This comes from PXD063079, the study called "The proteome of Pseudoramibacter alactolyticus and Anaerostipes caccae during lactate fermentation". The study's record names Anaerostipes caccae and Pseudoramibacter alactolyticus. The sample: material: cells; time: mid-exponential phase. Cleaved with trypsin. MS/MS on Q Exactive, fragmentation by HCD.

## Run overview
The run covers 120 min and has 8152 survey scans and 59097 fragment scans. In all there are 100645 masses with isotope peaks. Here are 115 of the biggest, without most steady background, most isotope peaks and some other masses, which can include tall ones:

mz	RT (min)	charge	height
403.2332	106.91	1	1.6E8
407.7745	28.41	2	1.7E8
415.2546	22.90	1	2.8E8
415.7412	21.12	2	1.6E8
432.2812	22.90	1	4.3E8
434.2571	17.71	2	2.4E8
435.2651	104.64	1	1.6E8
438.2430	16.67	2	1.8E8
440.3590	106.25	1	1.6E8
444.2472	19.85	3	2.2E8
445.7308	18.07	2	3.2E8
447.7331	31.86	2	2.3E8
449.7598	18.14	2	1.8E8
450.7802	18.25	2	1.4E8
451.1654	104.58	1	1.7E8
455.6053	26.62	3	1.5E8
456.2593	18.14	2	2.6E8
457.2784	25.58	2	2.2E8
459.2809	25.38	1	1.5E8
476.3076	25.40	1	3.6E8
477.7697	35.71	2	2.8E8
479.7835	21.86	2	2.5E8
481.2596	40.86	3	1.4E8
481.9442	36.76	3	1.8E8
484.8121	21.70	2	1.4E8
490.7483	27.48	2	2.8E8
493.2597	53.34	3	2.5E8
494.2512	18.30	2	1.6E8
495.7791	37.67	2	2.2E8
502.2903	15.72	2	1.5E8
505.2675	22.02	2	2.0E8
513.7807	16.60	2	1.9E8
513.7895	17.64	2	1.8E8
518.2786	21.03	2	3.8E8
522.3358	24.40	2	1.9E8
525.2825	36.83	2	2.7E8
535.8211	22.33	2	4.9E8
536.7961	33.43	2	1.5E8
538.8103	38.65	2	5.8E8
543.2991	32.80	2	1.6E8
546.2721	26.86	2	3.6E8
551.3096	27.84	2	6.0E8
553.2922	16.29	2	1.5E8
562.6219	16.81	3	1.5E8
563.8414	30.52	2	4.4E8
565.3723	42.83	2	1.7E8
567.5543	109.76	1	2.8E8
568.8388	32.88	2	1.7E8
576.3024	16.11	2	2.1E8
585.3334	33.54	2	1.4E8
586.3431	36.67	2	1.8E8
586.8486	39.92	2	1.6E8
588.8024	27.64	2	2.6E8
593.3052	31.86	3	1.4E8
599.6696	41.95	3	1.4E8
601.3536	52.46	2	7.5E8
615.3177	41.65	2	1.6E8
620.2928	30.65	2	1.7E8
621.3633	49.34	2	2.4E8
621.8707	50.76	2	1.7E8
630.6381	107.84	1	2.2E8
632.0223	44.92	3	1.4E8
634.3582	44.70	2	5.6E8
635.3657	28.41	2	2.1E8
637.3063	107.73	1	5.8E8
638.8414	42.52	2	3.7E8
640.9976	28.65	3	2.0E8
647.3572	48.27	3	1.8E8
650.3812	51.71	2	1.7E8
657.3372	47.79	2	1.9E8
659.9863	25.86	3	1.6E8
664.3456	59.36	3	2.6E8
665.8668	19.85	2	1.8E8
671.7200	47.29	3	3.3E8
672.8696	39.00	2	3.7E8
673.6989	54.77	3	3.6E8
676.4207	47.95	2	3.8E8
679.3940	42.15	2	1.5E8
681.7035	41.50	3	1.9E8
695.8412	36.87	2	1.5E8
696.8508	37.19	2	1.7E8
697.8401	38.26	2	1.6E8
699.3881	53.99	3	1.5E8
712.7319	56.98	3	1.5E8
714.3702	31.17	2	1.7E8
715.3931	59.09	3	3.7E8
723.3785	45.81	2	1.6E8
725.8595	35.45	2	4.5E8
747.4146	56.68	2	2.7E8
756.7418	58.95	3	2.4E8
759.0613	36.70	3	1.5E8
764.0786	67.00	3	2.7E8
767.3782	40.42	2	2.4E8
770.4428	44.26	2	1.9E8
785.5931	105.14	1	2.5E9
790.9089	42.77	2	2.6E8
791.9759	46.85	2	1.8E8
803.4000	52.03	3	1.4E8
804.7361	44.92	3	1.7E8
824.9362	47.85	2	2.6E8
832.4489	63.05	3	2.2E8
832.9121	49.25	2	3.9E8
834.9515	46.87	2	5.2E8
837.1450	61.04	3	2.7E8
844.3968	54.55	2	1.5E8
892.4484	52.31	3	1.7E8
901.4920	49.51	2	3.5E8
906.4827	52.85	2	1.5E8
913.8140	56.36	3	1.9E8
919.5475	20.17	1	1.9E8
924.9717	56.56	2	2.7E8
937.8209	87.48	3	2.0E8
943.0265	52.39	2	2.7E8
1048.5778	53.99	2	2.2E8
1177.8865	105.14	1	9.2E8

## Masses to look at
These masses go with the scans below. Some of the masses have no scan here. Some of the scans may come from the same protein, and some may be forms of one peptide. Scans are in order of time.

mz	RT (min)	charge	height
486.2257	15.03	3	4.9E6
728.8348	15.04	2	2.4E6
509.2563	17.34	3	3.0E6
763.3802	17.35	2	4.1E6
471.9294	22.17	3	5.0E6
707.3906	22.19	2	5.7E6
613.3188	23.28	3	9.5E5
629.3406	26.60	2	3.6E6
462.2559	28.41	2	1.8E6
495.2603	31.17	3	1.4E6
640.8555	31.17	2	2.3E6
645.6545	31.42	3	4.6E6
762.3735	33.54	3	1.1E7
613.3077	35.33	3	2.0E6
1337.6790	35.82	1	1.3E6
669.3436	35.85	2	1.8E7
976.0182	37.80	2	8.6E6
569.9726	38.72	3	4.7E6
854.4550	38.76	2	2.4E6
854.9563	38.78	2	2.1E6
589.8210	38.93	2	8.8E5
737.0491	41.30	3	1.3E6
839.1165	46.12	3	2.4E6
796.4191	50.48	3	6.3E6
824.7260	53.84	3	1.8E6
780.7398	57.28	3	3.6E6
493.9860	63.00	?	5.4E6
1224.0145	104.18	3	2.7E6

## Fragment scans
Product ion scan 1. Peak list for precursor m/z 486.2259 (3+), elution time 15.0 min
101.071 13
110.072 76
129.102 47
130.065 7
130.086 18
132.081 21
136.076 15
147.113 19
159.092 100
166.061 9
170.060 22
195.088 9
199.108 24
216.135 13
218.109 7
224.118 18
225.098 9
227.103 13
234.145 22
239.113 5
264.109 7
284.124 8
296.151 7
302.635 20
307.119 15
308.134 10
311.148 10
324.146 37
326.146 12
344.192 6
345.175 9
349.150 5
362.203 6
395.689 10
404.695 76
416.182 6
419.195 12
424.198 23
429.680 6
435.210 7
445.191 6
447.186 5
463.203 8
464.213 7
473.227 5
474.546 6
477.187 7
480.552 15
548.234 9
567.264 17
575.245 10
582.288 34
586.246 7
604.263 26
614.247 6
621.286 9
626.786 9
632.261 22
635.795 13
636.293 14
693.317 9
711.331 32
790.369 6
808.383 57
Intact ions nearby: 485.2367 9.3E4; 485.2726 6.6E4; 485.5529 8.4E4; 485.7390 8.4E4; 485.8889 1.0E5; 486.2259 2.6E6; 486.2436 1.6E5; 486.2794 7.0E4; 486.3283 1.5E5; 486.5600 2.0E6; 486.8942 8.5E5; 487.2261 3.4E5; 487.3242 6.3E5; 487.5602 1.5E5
Leading candidate: WHSTHPEGYQSK
Reliability: 0.99
From: UDP-glucose 4-epimerase (ANACAC_00998, B0MBH7, Anaerostipes caccae)
Peak annotations: 147.113 [y1], 234.145 [y2], 362.203 [y3], 582.288 [y5], 711.331 [y6], 808.383 [y7], 404.695 [y7^2+], 473.227 [y8^2+], 567.264 [y10^2+], 635.795 [y11^2+], 424.198 [y11^3+], 324.146 [b2], 548.234 [b9^2+], 129.102 [y1-H2O], 130.086 [y1-NH3], 216.135 [y2-H2O], 344.192 [y3-H2O], 345.175 [y3-NH3], 693.317 [y6-H2O], 790.369 [y7-H2O], 395.689 [y7-H2O^2+], 626.786 [y11-H2O^2+], 296.151 [a2], 480.552 [p-NH3^3+], 199.108 [internal PE-CO], 225.098 [internal HS], 227.103 [internal PE], 239.113 [internal TH], 284.124 [internal PEG], 308.134 [internal HST-H2O], 326.146 [internal HST], 349.150 [internal GYQ], 447.186 [internal PEGY], 463.203 [internal HSTH], 575.245 [internal PEGYQ], 101.071 [imm. Q], 110.072 [imm. H], 136.076 [imm. Y], 159.092 [imm. W], 636.293 [y11^2+ isotope]

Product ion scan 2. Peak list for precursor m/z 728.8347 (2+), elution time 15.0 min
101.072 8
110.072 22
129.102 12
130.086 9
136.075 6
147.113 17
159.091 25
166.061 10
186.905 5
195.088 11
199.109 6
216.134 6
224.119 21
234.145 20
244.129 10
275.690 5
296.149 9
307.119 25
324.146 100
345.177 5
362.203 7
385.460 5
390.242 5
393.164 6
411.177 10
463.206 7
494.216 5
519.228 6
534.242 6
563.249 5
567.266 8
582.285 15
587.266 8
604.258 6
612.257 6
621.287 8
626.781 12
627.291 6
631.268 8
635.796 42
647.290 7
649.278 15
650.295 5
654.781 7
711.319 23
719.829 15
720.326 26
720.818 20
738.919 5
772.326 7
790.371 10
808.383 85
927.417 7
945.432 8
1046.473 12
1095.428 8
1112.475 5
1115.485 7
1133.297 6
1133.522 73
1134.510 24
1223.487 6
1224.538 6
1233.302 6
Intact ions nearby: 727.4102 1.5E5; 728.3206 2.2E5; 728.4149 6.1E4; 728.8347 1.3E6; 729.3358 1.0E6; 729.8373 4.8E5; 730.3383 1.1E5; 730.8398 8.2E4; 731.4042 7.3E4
Same neutral mass as scan 1, in a different charge state and at about the same time. The peaks in common include scan 1's y1, y2, y3, y5, y6, y7, y10^2+ and y11^2+.
Leading candidate: WHSTHPEGYQSK
Reliability: 0.99
From: UDP-glucose 4-epimerase (ANACAC_00998, B0MBH7, Anaerostipes caccae)
Peak annotations: 147.113 [y1], 234.145 [y2], 362.203 [y3], 582.285 [y5], 711.319 [y6], 808.383 [y7], 945.432 [y8], 1046.473 [y9], 1133.522 [y10], 567.266 [y10^2+], 635.796 [y11^2+], 324.146 [b2], 411.177 [b3], 649.278 [b5], 612.257 [b10^2+], 129.102 [y1-H2O], 130.086 [y1-NH3], 216.134 [y2-H2O], 345.177 [y3-NH3], 790.371 [y7-H2O], 927.417 [y8-H2O], 626.781 [y11-H2O^2+], 627.291 [y11-NH3^2+], 393.164 [b3-H2O], 494.216 [b4-H2O], 631.268 [b5-H2O], 296.149 [a2], 621.287 [a5], 719.829 [p-H2O^2+], 720.326 [p-NH3^2+], 463.206 [internal HSTH], 101.072 [imm. Q], 110.072 [imm. H], 136.075 [imm. Y], 159.091 [imm. W]

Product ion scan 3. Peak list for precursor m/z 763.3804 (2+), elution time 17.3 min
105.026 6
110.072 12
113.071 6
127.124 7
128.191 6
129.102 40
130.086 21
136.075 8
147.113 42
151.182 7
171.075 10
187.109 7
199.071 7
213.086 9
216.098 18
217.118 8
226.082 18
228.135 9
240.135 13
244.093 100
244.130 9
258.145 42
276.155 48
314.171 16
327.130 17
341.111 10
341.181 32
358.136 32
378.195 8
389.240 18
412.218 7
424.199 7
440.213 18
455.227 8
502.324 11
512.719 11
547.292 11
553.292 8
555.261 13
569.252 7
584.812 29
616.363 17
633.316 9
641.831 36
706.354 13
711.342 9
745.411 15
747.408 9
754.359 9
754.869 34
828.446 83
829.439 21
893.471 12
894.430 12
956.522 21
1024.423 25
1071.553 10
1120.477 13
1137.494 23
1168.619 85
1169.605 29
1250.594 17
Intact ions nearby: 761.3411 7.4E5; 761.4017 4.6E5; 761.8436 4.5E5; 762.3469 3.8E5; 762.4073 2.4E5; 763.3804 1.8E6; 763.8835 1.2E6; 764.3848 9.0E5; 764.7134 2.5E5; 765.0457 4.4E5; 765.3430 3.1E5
Leading candidate: NENPDKPDNIIEK
Reliability: 0.99
From: Elongation factor Ts (tsf, B0MDL8, Anaerostipes caccae)
Peak annotations: 147.113 [y1], 276.155 [y2], 389.240 [y3], 502.324 [y4], 616.363 [y5], 828.446 [y7], 956.522 [y8], 1071.553 [y9], 1168.619 [y10], 584.812 [y10^2+], 641.831 [y11^2+], 706.354 [y12^2+], 244.093 [b2], 358.136 [b3], 1024.423 [b9], 512.719 [b9^2+], 569.252 [b10^2+], 1250.594 [b11], 129.102 [y1-H2O], 130.086 [y1-NH3], 258.145 [y2-H2O], 633.316 [y11-NH3^2+], 226.082 [b2-H2O], 341.111 [b3-NH3], 1120.477 [b10-NH3], 216.098 [a2], 754.359 [p-H2O^2+], 754.869 [p-NH3^2+], 213.086 [internal PD], 228.135 [internal NI], 244.130 [internal DK], 327.130 [internal NPD], 341.181 [internal PDK], 440.213 [internal PDNI], 455.227 [internal NPDK], 553.292 [internal PDNII]

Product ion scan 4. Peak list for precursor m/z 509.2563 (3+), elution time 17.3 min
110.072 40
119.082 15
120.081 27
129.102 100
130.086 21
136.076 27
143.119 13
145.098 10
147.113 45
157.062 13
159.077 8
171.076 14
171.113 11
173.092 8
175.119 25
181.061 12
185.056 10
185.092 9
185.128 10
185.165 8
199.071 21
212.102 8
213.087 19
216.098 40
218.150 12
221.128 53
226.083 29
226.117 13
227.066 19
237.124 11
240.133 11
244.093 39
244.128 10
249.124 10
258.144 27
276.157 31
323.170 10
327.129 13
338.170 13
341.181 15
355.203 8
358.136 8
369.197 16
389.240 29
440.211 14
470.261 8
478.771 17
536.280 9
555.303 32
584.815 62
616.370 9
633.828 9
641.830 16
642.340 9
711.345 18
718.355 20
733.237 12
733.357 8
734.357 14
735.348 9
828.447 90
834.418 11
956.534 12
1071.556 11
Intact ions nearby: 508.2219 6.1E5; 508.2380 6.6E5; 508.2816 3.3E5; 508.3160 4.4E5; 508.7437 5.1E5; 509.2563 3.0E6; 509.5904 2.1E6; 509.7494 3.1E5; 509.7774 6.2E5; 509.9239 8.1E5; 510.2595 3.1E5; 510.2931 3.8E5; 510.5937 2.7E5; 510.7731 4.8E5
The same neutral mass as scan 3, at another charge and at about the same time. Recurring here: scan 3's y2, y3, y5, y7, y8, y9, y10^2+ and y11^2+.
Leading candidate: NENPDKPDNIIEK
Reliability: 0.99
From: Elongation factor Ts (tsf, B0MDL8, Anaerostipes caccae)
Peak annotations: 147.113 [y1], 276.157 [y2], 389.240 [y3], 616.370 [y5], 828.447 [y7], 956.534 [y8], 478.771 [y8^2+], 1071.556 [y9], 536.280 [y9^2+], 584.815 [y10^2+], 641.830 [y11^2+], 244.093 [b2], 358.136 [b3], 129.102 [y1-H2O], 130.086 [y1-NH3], 258.144 [y2-H2O], 470.261 [y8-NH3^2+], 226.083 [b2-H2O], 227.066 [b2-NH3], 216.098 [a2], 185.092 [internal PD-CO], 212.102 [internal NP], 213.087 [internal PD], 244.128 [internal DK], 327.129 [internal NPD], 341.181 [internal PDK], 440.211 [internal PDNI]

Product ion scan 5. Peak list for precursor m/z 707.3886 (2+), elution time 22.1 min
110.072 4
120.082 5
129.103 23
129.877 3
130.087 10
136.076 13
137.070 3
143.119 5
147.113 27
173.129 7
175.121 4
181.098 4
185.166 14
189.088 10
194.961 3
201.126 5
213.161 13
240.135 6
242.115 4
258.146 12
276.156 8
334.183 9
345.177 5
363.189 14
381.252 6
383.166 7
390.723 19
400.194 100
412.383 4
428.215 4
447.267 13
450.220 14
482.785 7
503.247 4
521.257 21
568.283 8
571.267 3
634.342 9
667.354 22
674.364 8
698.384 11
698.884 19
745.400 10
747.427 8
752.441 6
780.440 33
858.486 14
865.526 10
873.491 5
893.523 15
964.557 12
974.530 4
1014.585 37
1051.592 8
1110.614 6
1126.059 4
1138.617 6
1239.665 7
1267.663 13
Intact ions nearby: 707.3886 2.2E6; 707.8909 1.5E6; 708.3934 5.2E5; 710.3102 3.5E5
Leading candidate: RAGDPAVLIASSEK
Reliability: 0.99
From: UDP-glucose 4-epimerase (ANACAC_00998, B0MBH7, Anaerostipes caccae)
Peak annotations: 147.113 [y1], 276.156 [y2], 363.189 [y3], 450.220 [y4], 521.257 [y5], 634.342 [y6], 747.427 [y7], 1014.585 [y10], 400.194 [b4], 568.283 [b6], 667.354 [b7], 334.183 [b7^2+], 780.440 [b8], 390.723 [b8^2+], 893.523 [b9], 447.267 [b9^2+], 964.557 [b10], 482.785 [b10^2+], 1051.592 [b11], 1138.617 [b12], 1267.663 [b13], 129.103 [y1-H2O], 130.087 [y1-NH3], 258.146 [y2-H2O], 345.177 [y3-H2O], 503.247 [y5-H2O], 1239.665 [y13-H2O], 383.166 [b4-NH3], 752.441 [a8], 865.526 [a9], 698.384 [p-H2O^2+], 698.884 [p-NH3^2+], 185.166 [internal VL-CO], 213.161 [internal VL], 381.252 [internal PAVL]

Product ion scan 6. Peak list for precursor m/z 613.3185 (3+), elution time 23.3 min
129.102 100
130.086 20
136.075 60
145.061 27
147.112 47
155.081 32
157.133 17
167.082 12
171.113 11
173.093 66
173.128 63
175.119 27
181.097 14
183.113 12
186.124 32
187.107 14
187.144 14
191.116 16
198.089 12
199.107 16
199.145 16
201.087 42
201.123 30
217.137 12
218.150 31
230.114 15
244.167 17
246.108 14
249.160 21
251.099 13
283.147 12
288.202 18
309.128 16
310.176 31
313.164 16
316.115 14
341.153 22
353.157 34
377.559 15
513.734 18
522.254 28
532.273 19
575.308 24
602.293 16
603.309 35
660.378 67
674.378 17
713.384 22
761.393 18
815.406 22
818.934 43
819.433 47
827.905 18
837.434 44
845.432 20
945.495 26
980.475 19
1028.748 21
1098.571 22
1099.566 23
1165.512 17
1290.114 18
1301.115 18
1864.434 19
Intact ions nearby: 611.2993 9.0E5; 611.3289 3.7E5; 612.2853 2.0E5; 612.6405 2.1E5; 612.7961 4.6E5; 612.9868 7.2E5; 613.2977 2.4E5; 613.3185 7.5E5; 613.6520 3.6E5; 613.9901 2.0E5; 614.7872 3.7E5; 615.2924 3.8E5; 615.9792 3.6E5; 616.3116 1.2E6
Leading candidate: AEDGKQSVGKYVEEVAK at M+1
Reliability: 0.99
From: Elongation factor Ts (tsf, B0MDL8, Anaerostipes caccae)
Peak annotations: 147.112 [y1], 218.150 [y2], 575.308 [y5], 674.378 [y6], 837.434 [y7], 818.934 [y15^2+], 201.087 [b2], 316.115 [b3], 815.406 [b8], 129.102 [y1-H2O], 130.086 [y1-NH3], 201.123 [y2-NH3], 819.433 [y7-H2O], 173.093 [a2], 136.075 [imm. Y]

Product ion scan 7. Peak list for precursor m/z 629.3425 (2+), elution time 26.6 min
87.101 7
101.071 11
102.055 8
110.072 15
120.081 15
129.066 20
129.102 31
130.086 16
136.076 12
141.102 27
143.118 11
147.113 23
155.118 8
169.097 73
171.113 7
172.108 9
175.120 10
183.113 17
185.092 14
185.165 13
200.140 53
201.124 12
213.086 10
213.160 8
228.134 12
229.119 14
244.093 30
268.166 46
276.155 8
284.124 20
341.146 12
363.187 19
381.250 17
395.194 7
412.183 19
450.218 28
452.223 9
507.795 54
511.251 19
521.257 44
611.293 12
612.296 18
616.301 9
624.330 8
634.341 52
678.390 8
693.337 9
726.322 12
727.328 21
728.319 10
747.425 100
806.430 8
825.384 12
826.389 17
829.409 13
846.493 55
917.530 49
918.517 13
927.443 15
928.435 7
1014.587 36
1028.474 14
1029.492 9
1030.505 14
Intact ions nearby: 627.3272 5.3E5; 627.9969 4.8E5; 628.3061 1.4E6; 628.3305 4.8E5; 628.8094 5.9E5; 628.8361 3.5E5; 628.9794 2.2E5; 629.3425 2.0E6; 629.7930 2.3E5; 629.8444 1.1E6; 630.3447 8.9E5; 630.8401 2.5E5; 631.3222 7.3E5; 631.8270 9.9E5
Relative to scan 5, the neutral mass is about 156.09 Da lighter. Shared peaks include scan 5's y1, y2, y3, y4, y5, y6, y7 and y10. Shifted by that mass: scan 5's b6 to 412.183 (b5 here), b7 to 511.251 (b6 here).
Leading candidate: AGDPAVLIASSEK
Reliability: 0.99
From: UDP-glucose 4-epimerase (ANACAC_00998, B0MBH7, Anaerostipes caccae)
Peak annotations: 147.113 [y1], 276.155 [y2], 363.187 [y3], 450.218 [y4], 521.257 [y5], 634.341 [y6], 747.425 [y7], 846.493 [y8], 917.530 [y9], 1014.587 [y10], 507.795 [y10^2+], 129.066 [b2], 244.093 [b3], 341.146 [b4], 412.183 [b5], 511.251 [b6], 624.330 [b7], 129.102 [y1-H2O], 130.086 [y1-NH3], 101.071 [a2], 141.102 [internal PA-CO], 143.118 [internal AV-CO], 169.097 [internal PA], 171.113 [internal AV], 185.092 [internal DP-CO], 185.165 [internal VL-CO], 213.086 [internal DP], 213.160 [internal VL], 268.166 [internal PAV], 284.124 [internal DPA], 381.250 [internal PAVL], 102.055 [imm. E]

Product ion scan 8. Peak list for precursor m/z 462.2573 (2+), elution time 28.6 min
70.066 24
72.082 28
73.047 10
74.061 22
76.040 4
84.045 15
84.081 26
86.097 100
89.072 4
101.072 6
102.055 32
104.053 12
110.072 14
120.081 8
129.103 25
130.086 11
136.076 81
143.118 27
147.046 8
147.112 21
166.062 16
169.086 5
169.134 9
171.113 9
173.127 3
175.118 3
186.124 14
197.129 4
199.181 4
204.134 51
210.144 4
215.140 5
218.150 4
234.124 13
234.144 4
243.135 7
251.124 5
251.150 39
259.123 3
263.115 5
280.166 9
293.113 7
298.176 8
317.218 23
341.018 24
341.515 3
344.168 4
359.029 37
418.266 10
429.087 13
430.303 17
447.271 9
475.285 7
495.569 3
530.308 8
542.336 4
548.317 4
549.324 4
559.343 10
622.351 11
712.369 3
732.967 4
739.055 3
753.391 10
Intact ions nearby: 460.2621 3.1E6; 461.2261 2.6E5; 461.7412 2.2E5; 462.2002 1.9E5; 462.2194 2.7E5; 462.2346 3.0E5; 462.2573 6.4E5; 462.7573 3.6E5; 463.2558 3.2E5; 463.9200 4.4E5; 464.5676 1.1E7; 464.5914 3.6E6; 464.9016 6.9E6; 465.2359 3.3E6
Leading candidate: AVMFGSLAK
Reliability: 0.90
From: 3-phosphoshikimate 1-carboxyvinyltransferase (aroA, B0MIQ6, Anaerostipes caccae)
Peak annotations: 147.112 [y1], 218.150 [y2], 418.266 [y4], 475.285 [y5], 622.351 [y6], 753.391 [y7], 171.113 [b2], 129.103 [y1-H2O], 130.086 [y1-NH3], 143.118 [a2], 72.082 [imm. V], 84.081 [imm. K-NH3], 86.097 [imm. L/I], 104.053 [imm. M], 120.081 [imm. F]

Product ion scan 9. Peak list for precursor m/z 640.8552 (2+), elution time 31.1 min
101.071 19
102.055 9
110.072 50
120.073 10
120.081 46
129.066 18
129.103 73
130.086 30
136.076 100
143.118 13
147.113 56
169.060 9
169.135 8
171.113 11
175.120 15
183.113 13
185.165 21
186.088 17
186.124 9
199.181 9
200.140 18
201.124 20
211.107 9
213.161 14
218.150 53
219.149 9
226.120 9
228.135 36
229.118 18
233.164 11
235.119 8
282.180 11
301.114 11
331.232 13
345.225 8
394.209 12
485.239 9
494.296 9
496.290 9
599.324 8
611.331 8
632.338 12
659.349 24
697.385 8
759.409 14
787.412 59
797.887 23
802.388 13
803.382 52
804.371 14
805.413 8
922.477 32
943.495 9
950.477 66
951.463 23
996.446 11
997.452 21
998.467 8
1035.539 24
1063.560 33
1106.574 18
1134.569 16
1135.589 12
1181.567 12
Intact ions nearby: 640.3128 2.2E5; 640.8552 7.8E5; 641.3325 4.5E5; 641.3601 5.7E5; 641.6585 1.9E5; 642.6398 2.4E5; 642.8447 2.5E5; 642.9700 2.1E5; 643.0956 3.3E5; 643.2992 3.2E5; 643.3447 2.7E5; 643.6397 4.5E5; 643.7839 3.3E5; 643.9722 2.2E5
Leading candidate: none found

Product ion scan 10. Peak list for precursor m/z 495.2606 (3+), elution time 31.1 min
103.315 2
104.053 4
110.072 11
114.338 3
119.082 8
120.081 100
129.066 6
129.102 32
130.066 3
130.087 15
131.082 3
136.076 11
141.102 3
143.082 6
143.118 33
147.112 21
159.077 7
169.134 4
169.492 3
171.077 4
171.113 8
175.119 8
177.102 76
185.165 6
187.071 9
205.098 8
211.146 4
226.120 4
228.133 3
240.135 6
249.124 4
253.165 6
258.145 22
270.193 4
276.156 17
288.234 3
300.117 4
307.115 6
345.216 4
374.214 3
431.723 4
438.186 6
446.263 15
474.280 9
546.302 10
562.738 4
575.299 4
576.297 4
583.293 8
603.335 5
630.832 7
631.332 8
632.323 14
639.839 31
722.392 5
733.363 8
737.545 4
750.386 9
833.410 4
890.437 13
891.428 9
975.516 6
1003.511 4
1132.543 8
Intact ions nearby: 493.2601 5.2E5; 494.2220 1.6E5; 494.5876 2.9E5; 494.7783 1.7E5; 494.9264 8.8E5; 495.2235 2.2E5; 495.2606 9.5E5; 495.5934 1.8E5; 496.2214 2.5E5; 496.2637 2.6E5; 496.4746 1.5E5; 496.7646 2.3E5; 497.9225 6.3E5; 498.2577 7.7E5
Leading candidate: GFIRFETGEGIEK at M+1
Reliability: 0.99
From: Elongation factor Ts (tsf, B0MDL8, Anaerostipes caccae)
Peak annotations: 147.112 [y1], 276.156 [y2], 446.263 [y4], 575.299 [y5], 632.323 [y6], 733.363 [y7], 583.293 [y10^2+], 639.839 [y11^2+], 205.098 [b2], 474.280 [b4], 750.386 [b6], 129.102 [y1-H2O], 130.087 [y1-NH3], 258.145 [y2-H2O], 130.066 [y2-NH3^2+], 630.832 [y11-H2O^2+], 631.332 [y11-NH3^2+], 603.335 [b5-H2O], 890.437 [b8-H2O], 891.428 [b8-NH3], 177.102 [a2], 722.392 [a6], 131.082 [internal TG-CO], 143.118 [internal GI-CO], 159.077 [internal TG], 171.113 [internal GI], 187.071 [internal GE], 270.193 [internal IR], 546.302 [internal IRFE], 120.081 [imm. F], 576.297 [y5 isotope]

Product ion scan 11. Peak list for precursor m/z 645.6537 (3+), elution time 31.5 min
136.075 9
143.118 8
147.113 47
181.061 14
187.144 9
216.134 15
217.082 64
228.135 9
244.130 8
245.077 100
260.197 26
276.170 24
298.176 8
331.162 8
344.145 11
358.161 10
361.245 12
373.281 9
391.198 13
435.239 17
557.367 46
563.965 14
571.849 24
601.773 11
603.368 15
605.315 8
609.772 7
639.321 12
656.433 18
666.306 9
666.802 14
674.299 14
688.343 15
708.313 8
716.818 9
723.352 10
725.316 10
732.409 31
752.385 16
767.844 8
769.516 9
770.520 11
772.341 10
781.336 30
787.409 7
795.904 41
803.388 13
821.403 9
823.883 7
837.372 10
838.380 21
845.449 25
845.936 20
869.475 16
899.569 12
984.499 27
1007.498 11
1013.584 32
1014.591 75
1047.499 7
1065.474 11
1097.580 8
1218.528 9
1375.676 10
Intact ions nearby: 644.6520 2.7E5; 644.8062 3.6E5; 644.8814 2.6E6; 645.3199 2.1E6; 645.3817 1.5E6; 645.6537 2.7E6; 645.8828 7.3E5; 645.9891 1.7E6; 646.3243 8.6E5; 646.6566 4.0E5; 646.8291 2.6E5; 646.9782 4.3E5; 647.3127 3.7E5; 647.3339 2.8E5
Leading candidate: DEVSKDYIDHETEILK at M+1
Reliability: 0.99
From: Elongation factor Ts (tsf, B0MDL8, Anaerostipes caccae)
Peak annotations: 147.113 [y1], 260.197 [y2], 373.281 [y3], 187.144 [y3^2+], 603.368 [y5], 732.409 [y6], 869.475 [y7], 435.239 [y7^2+], 984.499 [y8], 1097.580 [y9], 1375.676 [y11], 688.343 [y11^2+], 752.385 [y12^2+], 795.904 [y13^2+], 845.449 [y14^2+], 563.965 [y14^3+], 245.077 [b2], 344.145 [b3], 674.299 [b6], 837.372 [b7], 1065.474 [b9], 601.773 [b10^2+], 716.818 [b12^2+], 781.336 [b13^2+], 772.341 [b13-H2O^2+], 217.082 [a2], 639.321 [p-H2O^3+], 216.134 [internal SK], 244.130 [internal KD], 331.162 [internal SKD], 136.075 [imm. Y], 838.380 [b7 isotope]

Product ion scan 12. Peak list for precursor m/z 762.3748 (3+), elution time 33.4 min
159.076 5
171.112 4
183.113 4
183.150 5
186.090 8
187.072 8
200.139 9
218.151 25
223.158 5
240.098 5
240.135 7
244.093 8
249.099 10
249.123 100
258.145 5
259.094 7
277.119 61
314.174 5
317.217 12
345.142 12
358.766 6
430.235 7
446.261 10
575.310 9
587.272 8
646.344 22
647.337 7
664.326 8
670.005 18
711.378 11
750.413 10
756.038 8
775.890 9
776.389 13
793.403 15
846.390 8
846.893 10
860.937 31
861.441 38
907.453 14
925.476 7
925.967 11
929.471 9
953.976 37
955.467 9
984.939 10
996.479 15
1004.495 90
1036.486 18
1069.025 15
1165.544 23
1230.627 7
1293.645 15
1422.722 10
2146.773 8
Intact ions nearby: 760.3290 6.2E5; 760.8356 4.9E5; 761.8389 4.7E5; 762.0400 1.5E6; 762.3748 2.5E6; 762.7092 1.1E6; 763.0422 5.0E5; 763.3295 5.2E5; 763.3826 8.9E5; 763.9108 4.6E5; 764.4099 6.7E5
Leading candidate: FETGEGIEKKEENFAEEVAK at M+1
Reliability: 0.99
From: Elongation factor Ts (tsf, B0MDL8, Anaerostipes caccae)
Peak annotations: 218.151 [y2], 317.217 [y3], 446.261 [y4], 575.310 [y5], 646.344 [y6], 793.403 [y7], 907.453 [y8], 1036.486 [y9], 1165.544 [y10], 1293.645 [y11], 711.378 [y12^2+], 775.890 [y13^2+], 860.937 [y15^2+], 925.476 [y16^2+], 953.976 [y17^2+], 1004.495 [y18^2+], 670.005 [y18^3+], 1069.025 [y19^2+], 277.119 [b2], 200.139 [y2-H2O], 776.389 [y7-NH3], 846.390 [b15-H2O^2+], 846.893 [b15-NH3^2+], 249.123 [a2], 756.038 [p-H2O^3+], 159.076 [internal TG], 171.112 [internal GI], 187.072 [internal GE], 240.135 [internal EK-H2O], 244.093 [internal EN], 258.145 [internal EK], 259.094 [internal EE], 345.142 [internal TGEG], 861.441 [y15^2+ isotope]

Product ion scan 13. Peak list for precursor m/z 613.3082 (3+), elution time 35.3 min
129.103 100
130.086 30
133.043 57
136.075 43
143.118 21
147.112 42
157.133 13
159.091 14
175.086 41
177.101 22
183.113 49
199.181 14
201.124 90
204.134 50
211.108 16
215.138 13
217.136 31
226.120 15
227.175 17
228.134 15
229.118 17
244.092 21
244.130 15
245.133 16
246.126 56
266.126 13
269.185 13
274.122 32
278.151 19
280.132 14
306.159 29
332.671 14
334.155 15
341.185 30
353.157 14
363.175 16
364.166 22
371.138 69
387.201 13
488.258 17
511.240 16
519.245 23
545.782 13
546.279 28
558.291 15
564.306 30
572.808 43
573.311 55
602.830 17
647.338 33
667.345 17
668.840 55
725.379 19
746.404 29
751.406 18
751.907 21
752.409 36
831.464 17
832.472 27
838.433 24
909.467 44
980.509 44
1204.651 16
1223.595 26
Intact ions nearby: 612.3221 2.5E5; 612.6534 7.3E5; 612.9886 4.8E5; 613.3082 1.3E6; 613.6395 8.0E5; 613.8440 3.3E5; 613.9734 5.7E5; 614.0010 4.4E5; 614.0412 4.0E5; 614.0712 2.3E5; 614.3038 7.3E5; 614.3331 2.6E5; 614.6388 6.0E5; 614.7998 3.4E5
Leading candidate: EVC(+57.02)LLDQAYVKAEDGK
Reliability: 0.99
From: Elongation factor Ts (tsf, B0MDL8, Anaerostipes caccae)
Peak annotations: 147.112 [y1], 204.134 [y2], 519.245 [y5], 647.338 [y6], 746.404 [y7], 909.467 [y8], 980.509 [y9], 1223.595 [y11], 668.840 [y12^2+], 725.379 [y13^2+], 229.118 [b2], 129.103 [y1-H2O], 130.086 [y1-NH3], 545.782 [y10-H2O^2+], 546.279 [y10-NH3^2+], 211.108 [b2-H2O], 371.138 [b3-H2O], 201.124 [a2], 133.043 [imm. C(cam)], 136.075 [imm. Y]

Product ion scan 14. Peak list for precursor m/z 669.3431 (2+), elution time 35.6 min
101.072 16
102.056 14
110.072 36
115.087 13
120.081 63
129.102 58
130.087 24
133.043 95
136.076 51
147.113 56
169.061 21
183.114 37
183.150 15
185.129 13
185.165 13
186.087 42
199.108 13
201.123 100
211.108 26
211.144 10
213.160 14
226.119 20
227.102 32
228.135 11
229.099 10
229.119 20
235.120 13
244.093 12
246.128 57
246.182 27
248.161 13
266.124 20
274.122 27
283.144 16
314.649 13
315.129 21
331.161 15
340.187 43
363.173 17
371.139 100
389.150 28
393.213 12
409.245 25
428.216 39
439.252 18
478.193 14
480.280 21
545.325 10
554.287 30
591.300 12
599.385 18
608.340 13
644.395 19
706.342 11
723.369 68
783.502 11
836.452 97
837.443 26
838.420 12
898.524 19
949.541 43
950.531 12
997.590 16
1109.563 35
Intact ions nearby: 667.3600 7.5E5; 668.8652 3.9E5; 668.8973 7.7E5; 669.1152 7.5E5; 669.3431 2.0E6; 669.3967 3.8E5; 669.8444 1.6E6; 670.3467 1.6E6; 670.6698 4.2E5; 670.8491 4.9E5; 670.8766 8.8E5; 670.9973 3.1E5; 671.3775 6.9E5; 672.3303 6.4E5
Compared with scan 13, this peptide measures about 500.23 Da lighter. The peaks in common include that scan's b2 and y1. Shifted by that mass: that scan's y8 to 409.245 (y3 here), y9 to 480.280 (y4 here), y11 to 723.369 (y6 here).
Leading candidate: EVC(+57.02)LLDQAYVK
Reliability: 0.99
From: Elongation factor Ts (tsf, B0MDL8, Anaerostipes caccae)
Peak annotations: 147.113 [y1], 246.182 [y2], 409.245 [y3], 480.280 [y4], 608.340 [y5], 723.369 [y6], 836.452 [y7], 949.541 [y8], 1109.563 [y9], 229.119 [b2], 389.150 [b3], 129.102 [y1-H2O], 130.087 [y1-NH3], 706.342 [y6-NH3], 211.108 [b2-H2O], 371.139 [b3-H2O], 102.056 [a1], 201.123 [a2], 244.093 [internal DQ], 246.128 [internal C(+57.02)L-CO], 274.122 [internal C(+57.02)L], 315.129 [internal DQA], 428.216 [internal LDQA], 478.193 [internal DQAY], 101.072 [imm. Q], 133.043 [imm. C(cam)], 136.076 [imm. Y]

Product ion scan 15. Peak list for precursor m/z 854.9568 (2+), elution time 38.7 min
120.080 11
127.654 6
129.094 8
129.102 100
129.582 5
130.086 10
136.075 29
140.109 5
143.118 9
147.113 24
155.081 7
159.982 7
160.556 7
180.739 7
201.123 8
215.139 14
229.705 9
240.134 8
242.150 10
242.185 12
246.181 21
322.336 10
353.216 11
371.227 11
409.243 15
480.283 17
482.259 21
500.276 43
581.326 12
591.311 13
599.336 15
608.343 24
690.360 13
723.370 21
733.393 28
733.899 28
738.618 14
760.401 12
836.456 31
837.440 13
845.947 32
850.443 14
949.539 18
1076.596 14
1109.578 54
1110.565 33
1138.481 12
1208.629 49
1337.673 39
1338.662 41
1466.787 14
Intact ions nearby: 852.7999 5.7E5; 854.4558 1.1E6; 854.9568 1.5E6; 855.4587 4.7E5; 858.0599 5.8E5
Leading candidate: ELKEVC(+57.02)LLDQAYVK at M+1
Reliability: 0.99
From: Elongation factor Ts (tsf, B0MDL8, Anaerostipes caccae)
Peak annotations: 147.113 [y1], 246.181 [y2], 409.243 [y3], 480.283 [y4], 608.343 [y5], 723.370 [y6], 836.456 [y7], 949.539 [y8], 1109.578 [y9], 1208.629 [y10], 1337.673 [y11], 733.393 [y12^2+], 371.227 [b3], 500.276 [b4], 599.336 [b5], 129.102 [y1-H2O], 130.086 [y1-NH3], 591.311 [y5-NH3], 353.216 [b3-H2O], 482.259 [b4-H2O], 581.326 [b5-H2O], 215.139 [a2], 845.947 [p-NH3^2+], 242.185 [internal LK], 136.075 [imm. Y], 733.899 [y12^2+ isotope]

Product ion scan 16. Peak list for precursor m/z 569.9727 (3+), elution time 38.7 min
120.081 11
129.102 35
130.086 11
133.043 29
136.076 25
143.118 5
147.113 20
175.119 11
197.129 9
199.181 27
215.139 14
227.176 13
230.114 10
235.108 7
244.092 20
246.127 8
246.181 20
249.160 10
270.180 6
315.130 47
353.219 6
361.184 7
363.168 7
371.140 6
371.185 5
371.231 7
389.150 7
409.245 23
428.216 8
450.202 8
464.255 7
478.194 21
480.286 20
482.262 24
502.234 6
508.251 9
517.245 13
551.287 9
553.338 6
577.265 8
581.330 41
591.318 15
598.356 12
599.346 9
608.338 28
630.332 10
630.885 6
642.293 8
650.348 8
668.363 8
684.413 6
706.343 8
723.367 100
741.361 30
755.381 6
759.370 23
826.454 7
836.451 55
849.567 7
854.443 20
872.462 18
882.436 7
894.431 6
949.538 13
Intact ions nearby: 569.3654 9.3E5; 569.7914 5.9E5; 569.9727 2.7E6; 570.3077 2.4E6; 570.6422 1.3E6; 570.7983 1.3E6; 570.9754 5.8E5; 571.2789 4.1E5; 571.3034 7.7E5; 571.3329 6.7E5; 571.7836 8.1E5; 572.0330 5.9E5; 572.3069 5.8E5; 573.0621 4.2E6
Against scan 14, this peptide measures about 370.22 Da heavier. Recurring here: that scan's y1, y2, y3, y4, y5, y6, y7 and y8. Moved by the same mass: scan 14's b2 to 599.346 (b5 here), b3 to 759.370 (b6 here).
Leading candidate: ELKEVC(+57.02)LLDQAYVK
Reliability: 0.99
From: Elongation factor Ts (tsf, B0MDL8, Anaerostipes caccae)
Peak annotations: 147.113 [y1], 246.181 [y2], 409.245 [y3], 480.286 [y4], 608.338 [y5], 723.367 [y6], 836.451 [y7], 949.538 [y8], 371.231 [b3], 599.346 [b5], 759.370 [b6], 872.462 [b7], 129.102 [y1-H2O], 130.086 [y1-NH3], 591.318 [y5-NH3], 706.343 [y6-NH3], 353.219 [b3-H2O], 482.262 [b4-H2O], 581.330 [b5-H2O], 741.361 [b6-H2O], 371.185 [b6-H2O^2+], 854.443 [b7-H2O], 428.216 [b7-NH3^2+], 215.139 [a2], 199.181 [internal LL-CO], 227.176 [internal LL], 235.108 [internal AY], 244.092 [internal DQ], 315.130 [internal DQA], 363.168 [internal QAY], 371.140 [internal EVC(+57.02)-H2O], 389.150 [internal EVC(+57.02)], 478.194 [internal DQAY], 502.234 [internal EVC(+57.02)L], 517.245 [internal KEVC(+57.02)], 133.043 [imm. C(cam)], 136.076 [imm. Y]

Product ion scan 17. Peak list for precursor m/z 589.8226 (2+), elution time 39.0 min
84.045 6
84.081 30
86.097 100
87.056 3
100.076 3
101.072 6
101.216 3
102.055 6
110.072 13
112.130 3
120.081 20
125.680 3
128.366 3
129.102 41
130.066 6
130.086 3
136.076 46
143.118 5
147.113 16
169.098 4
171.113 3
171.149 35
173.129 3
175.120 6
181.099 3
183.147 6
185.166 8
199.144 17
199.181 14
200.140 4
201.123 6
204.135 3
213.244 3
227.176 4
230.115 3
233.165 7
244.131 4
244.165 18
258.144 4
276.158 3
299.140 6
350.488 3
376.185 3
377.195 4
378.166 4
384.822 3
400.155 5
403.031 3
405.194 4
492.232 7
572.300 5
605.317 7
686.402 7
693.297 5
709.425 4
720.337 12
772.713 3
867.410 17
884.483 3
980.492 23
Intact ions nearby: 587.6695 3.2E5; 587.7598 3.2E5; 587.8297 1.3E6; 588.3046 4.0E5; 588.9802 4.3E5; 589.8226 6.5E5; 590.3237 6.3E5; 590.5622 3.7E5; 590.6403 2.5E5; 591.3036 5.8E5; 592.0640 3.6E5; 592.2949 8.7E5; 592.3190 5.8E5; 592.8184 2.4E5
Leading candidate: VVLFDISEEK
Reliability: 0.99
From: Chlorophyll synthesis pathway protein BchC (ANACAC_01971, B0MEH6, Anaerostipes caccae)
Peak annotations: 147.113 [y1], 276.158 [y2], 405.194 [y3], 492.232 [y4], 605.317 [y5], 720.337 [y6], 867.410 [y7], 980.492 [y8], 199.144 [b2], 129.102 [y1-H2O], 130.086 [y1-NH3], 258.144 [y2-H2O], 171.149 [a2], 173.129 [internal IS-CO], 201.123 [internal IS], 376.185 [internal LFD], 84.045 [imm. E-H2O], 84.081 [imm. K-NH3], 86.097 [imm. L/I], 102.055 [imm. E], 120.081 [imm. F]

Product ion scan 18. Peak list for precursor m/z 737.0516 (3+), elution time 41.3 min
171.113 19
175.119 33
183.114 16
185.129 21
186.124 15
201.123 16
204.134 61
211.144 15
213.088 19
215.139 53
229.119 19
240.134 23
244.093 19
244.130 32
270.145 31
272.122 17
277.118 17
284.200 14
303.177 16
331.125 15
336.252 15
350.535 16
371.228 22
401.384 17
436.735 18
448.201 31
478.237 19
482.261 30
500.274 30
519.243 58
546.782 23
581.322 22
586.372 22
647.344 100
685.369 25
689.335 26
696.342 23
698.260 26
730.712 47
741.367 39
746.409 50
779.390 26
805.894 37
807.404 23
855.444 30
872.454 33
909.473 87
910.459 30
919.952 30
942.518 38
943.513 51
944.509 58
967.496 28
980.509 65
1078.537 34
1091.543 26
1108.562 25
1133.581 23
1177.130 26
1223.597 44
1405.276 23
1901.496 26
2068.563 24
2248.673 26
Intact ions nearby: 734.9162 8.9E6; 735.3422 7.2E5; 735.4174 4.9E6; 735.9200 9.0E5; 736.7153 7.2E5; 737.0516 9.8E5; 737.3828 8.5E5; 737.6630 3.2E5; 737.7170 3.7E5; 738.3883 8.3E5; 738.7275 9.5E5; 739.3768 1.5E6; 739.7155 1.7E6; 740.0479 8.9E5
Leading candidate: ELKEVC(+57.02)LLDQAYVKAEDGK at M+1
Reliability: 0.99
From: Elongation factor Ts (tsf, B0MDL8, Anaerostipes caccae)
Peak annotations: 204.134 [y2], 448.201 [y4], 519.243 [y5], 647.344 [y6], 746.409 [y7], 909.473 [y8], 980.509 [y9], 1108.562 [y10], 1223.597 [y11], 371.228 [b3], 500.274 [b4], 872.454 [b7], 436.735 [b7^2+], 186.124 [y2-H2O], 1091.543 [y10-NH3], 910.459 [y16-H2O^2+], 482.261 [b4-H2O], 581.322 [b5-H2O], 741.367 [b6-H2O], 855.444 [b7-NH3], 215.139 [a2], 730.712 [p-H2O^3+], 201.123 [internal EV-CO], 229.119 [internal EV], 244.093 [internal DQ]

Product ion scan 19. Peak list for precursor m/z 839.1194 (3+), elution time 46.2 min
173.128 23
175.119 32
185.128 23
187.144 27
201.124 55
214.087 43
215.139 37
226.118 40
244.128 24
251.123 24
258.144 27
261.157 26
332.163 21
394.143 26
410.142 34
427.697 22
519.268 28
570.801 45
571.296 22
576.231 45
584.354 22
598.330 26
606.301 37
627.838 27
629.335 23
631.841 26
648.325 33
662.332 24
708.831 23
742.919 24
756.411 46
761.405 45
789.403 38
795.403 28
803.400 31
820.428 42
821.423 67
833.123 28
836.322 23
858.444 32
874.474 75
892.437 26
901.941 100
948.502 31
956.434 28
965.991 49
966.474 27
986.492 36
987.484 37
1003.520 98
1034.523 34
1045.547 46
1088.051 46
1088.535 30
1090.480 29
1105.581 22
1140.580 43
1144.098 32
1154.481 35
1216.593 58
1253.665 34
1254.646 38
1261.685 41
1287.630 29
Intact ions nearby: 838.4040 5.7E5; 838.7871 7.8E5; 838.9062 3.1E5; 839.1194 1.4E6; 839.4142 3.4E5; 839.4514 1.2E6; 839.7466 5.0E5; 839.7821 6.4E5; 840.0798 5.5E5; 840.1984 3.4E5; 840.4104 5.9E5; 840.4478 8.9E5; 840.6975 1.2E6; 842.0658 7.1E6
Leading candidate: KVLGWKPEHADLHEIIESAWR at M+1
Reliability: 0.99
From: UDP-glucose 4-epimerase (ANACAC_00998, B0MBH7, Anaerostipes caccae)
Peak annotations: 175.119 [y1], 519.268 [y4], 761.405 [y6], 874.474 [y7], 1003.520 [y8], 1140.580 [y9], 570.801 [y9^2+], 1253.665 [y10], 901.941 [y15^2+], 965.991 [y16^2+], 1144.098 [y19^2+], 584.354 [b5], 1261.685 [b11], 756.411 [b13^2+], 986.492 [y8-NH3]

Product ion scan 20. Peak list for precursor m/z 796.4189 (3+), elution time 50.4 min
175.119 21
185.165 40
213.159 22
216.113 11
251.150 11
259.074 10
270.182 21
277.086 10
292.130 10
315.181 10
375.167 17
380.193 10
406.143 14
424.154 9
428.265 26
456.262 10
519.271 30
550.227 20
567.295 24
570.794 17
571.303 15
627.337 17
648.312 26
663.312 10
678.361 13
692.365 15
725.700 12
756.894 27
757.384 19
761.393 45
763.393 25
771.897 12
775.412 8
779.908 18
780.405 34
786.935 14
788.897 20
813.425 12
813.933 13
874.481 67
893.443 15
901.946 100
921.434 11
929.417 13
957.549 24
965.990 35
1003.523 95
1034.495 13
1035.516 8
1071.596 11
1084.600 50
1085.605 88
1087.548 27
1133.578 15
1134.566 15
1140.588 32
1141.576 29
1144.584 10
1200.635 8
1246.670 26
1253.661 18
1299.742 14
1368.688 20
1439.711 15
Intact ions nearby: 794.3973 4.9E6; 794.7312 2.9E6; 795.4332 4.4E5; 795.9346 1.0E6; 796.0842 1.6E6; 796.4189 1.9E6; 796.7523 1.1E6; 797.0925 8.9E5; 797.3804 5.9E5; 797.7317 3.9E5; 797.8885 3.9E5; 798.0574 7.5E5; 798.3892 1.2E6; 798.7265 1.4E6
Leading candidate: VLGWKPEHADLHEIIESAWR at M+1
Reliability: 0.99
From: UDP-glucose 4-epimerase (ANACAC_00998, B0MBH7, Anaerostipes caccae)
Peak annotations: 175.119 [y1], 519.271 [y4], 648.312 [y5], 761.393 [y6], 874.481 [y7], 1003.523 [y8], 1140.588 [y9], 570.794 [y9^2+], 1253.661 [y10], 627.337 [y10^2+], 1368.688 [y11], 1439.711 [y12], 788.897 [y13^2+], 901.946 [y15^2+], 965.990 [y16^2+], 1087.548 [y18^2+], 213.159 [b2], 270.182 [b3], 456.262 [b4], 1133.578 [b10], 567.295 [b10^2+], 1246.670 [b11], 692.365 [b12^2+], 756.894 [b13^2+], 813.425 [b14^2+], 893.443 [y15-NH3^2+], 185.165 [a2], 428.265 [a4], 251.150 [internal LH], 315.181 [internal WK], 380.193 [internal LHE], 550.227 [internal PEHAD], 663.312 [internal PEHADL], 813.933 [b14^2+ isotope]

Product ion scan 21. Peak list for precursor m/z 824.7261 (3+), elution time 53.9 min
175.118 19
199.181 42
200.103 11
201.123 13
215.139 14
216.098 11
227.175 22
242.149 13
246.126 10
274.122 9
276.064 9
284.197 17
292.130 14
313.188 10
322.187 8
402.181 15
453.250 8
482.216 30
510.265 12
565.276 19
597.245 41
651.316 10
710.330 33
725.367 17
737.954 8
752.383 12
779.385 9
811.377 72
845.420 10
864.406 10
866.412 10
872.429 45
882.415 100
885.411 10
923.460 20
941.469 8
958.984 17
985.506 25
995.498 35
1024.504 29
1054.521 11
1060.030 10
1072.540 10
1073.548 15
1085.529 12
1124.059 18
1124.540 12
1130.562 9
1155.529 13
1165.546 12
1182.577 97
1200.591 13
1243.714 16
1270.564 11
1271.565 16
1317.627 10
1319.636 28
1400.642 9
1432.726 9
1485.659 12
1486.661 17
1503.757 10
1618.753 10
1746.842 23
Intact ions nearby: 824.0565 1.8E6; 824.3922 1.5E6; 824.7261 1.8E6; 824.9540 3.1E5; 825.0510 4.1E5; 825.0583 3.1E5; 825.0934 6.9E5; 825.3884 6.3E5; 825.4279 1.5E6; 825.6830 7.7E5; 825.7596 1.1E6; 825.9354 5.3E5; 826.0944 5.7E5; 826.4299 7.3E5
Leading candidate: GTTHITNFLSGADC(+57.02)LATIDC(+57.02)FR at M+2
Reliability: 0.99
From: 3-phosphoshikimate 1-carboxyvinyltransferase (aroA, B0MIQ6, Anaerostipes caccae)
Peak annotations: 175.118 [y1], 322.187 [y2], 482.216 [y3], 597.245 [y4], 710.330 [y5], 811.377 [y6], 882.415 [y7], 995.498 [y8], 1155.529 [y9], 1270.564 [y10], 1485.659 [y13], 510.265 [b5], 725.367 [b7], 872.429 [b8], 985.506 [b9], 1072.540 [b10], 565.276 [b11^2+], 1200.591 [b12], 864.406 [y7-H2O], 1054.521 [b10-H2O], 1182.577 [b12-H2O], 201.123 [internal LS], 215.139 [internal IT], 216.098 [internal TN], 246.126 [internal C(+57.02)L-CO], 274.122 [internal C(+57.02)L], 276.064 [internal DC(+57.02)], 1073.548 [b10 isotope], 1271.565 [y10 isotope], 1486.661 [y13 isotope]

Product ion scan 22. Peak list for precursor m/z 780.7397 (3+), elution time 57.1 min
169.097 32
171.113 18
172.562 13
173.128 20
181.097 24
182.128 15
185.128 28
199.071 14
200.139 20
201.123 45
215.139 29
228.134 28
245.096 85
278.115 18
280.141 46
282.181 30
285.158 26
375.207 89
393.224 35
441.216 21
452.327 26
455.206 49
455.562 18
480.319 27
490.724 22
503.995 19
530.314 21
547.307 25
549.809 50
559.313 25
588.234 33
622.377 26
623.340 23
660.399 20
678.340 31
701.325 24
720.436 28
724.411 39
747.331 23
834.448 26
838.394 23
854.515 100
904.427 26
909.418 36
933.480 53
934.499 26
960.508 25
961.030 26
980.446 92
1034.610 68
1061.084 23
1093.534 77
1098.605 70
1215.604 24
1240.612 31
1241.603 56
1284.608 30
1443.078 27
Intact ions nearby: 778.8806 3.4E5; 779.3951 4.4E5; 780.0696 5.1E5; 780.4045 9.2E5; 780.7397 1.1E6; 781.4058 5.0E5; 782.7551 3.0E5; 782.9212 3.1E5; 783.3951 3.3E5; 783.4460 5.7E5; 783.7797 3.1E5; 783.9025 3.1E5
Leading candidate: unidentified

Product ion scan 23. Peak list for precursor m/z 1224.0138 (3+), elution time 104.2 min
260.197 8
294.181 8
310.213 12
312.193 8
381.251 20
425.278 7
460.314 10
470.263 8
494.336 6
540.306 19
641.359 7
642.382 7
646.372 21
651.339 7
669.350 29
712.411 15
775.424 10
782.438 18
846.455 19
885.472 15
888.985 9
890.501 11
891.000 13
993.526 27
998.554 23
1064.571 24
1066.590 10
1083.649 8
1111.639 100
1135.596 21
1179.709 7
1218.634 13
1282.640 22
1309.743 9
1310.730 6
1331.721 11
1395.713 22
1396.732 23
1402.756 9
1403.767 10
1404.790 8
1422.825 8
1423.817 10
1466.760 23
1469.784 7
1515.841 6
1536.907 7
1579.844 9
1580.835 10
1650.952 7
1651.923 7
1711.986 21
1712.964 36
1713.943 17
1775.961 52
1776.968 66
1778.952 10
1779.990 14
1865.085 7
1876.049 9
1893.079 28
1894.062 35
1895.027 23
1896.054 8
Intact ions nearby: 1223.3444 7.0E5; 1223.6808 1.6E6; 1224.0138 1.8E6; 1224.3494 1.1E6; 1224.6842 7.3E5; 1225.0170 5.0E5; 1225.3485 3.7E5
Leading candidate: LKGTEIGGELIPTLIDEIPVIALM(+15.99)AAFAEGETVIK at M+2
Reliability: 0.99
From: 3-phosphoshikimate 1-carboxyvinyltransferase (aroA, B0MIQ6, Anaerostipes caccae)
Peak annotations: 260.197 [y2], 460.314 [y4], 646.372 [y6], 775.424 [y7], 846.455 [y8], 993.526 [y9], 1064.571 [y10], 1135.596 [y11], 1282.640 [y12], 1395.713 [y13], 1466.760 [y14], 1579.844 [y15], 1775.961 [y17], 1713.943 [y33^2+], 642.382 [b6], 885.472 [b9], 998.554 [b10], 1111.639 [b11], 1309.743 [b13], 1422.825 [b14], 1650.952 [b16], 1779.990 [b17], 890.501 [b17^2+], 1893.079 [b18], 1218.634 [y12-CH4SO], 1331.721 [y13-CH4SO], 1515.841 [y15-CH4SO], 1404.790 [b14-H2O], 1876.049 [b18-NH3], 1402.756 [b27-H2O^2+], 1083.649 [a11], 294.181 [internal IPT-H2O], 310.213 [internal IPV], 312.193 [internal IPT], 381.251 [internal PVIA], 425.278 [internal LIPT], 494.336 [internal PVIAL], 540.306 [internal PTLID], 669.350 [internal PTLIDE], 891.000 [b17^2+ isotope], 1423.817 [b14 isotope], 1580.835 [y15 isotope], 1776.968 [y17 isotope]

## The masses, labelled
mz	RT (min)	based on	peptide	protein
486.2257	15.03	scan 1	WHSTHPEGYQSK	UDP-glucose 4-epimerase (B0MBH7)
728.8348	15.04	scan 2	WHSTHPEGYQSK	UDP-glucose 4-epimerase (B0MBH7)
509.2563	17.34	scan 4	NENPDKPDNIIEK	tsf
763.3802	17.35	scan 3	NENPDKPDNIIEK	tsf
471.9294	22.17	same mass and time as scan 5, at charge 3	RAGDPAVLIASSEK	UDP-glucose 4-epimerase (B0MBH7)
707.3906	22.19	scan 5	RAGDPAVLIASSEK	UDP-glucose 4-epimerase (B0MBH7)
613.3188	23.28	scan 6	AEDGKQSVGKYVEEVAK at M+1	tsf
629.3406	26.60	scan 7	AGDPAVLIASSEK	UDP-glucose 4-epimerase (B0MBH7)
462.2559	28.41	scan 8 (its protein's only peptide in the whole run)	AVMFGSLAK	aroA (rests on one peptide)
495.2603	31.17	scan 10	GFIRFETGEGIEK at M+1	tsf
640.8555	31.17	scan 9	unknown	-
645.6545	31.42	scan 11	DEVSKDYIDHETEILK at M+1	tsf
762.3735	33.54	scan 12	FETGEGIEKKEENFAEEVAK at M+1	tsf
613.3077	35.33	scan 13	EVC(+57.02)LLDQAYVKAEDGK	tsf
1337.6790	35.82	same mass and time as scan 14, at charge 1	EVC(+57.02)LLDQAYVK	tsf
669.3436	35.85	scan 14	EVC(+57.02)LLDQAYVK	tsf
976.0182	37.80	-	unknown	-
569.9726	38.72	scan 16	ELKEVC(+57.02)LLDQAYVK	tsf
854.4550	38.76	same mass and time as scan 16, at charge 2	ELKEVC(+57.02)LLDQAYVK	tsf
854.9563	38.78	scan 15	ELKEVC(+57.02)LLDQAYVK at M+1	tsf
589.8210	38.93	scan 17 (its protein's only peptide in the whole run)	VVLFDISEEK	Chlorophyll synthesis pathway protein BchC (B0MEH6) (rests on one peptide)
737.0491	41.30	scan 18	ELKEVC(+57.02)LLDQAYVKAEDGK at M+1	tsf
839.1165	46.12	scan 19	KVLGWKPEHADLHEIIESAWR at M+1	UDP-glucose 4-epimerase (B0MBH7)
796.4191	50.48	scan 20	VLGWKPEHADLHEIIESAWR at M+1	UDP-glucose 4-epimerase (B0MBH7)
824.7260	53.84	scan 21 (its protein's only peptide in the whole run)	GTTHITNFLSGADC(+57.02)LATIDC(+57.02)FR at M+2	aroA (rests on one peptide)
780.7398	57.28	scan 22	unknown	-
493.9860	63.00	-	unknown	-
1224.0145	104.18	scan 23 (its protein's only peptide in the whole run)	LKGTEIGGELIPTLIDEIPVIALM(+15.99)AAFAEGETVIK at M+2	aroA (rests on one peptide)

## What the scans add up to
- Scans 1, 2, 5, 7, 19 and 20: 5 peptides of UDP-glucose 4-epimerase (ANACAC_00998, B0MBH7, Anaerostipes caccae). These scans cover residues 21-34 and 37-69 of its 69 residues.
- Scans 3, 4, 6, 10, 11, 12, 13, 14, 15, 16 and 18: 9 peptides of Elongation factor Ts (tsf, B0MDL8, Anaerostipes caccae). These scans cover residues 202-217, 222-234, 243-273 and 283-306 of its 310 residues.
- Scans 8, 21 and 23: 3 peptides of 3-phosphoshikimate 1-carboxyvinyltransferase (aroA, B0MIQ6, Anaerostipes caccae). These scans cover residues 25-55 and 297-331 of its 426 residues.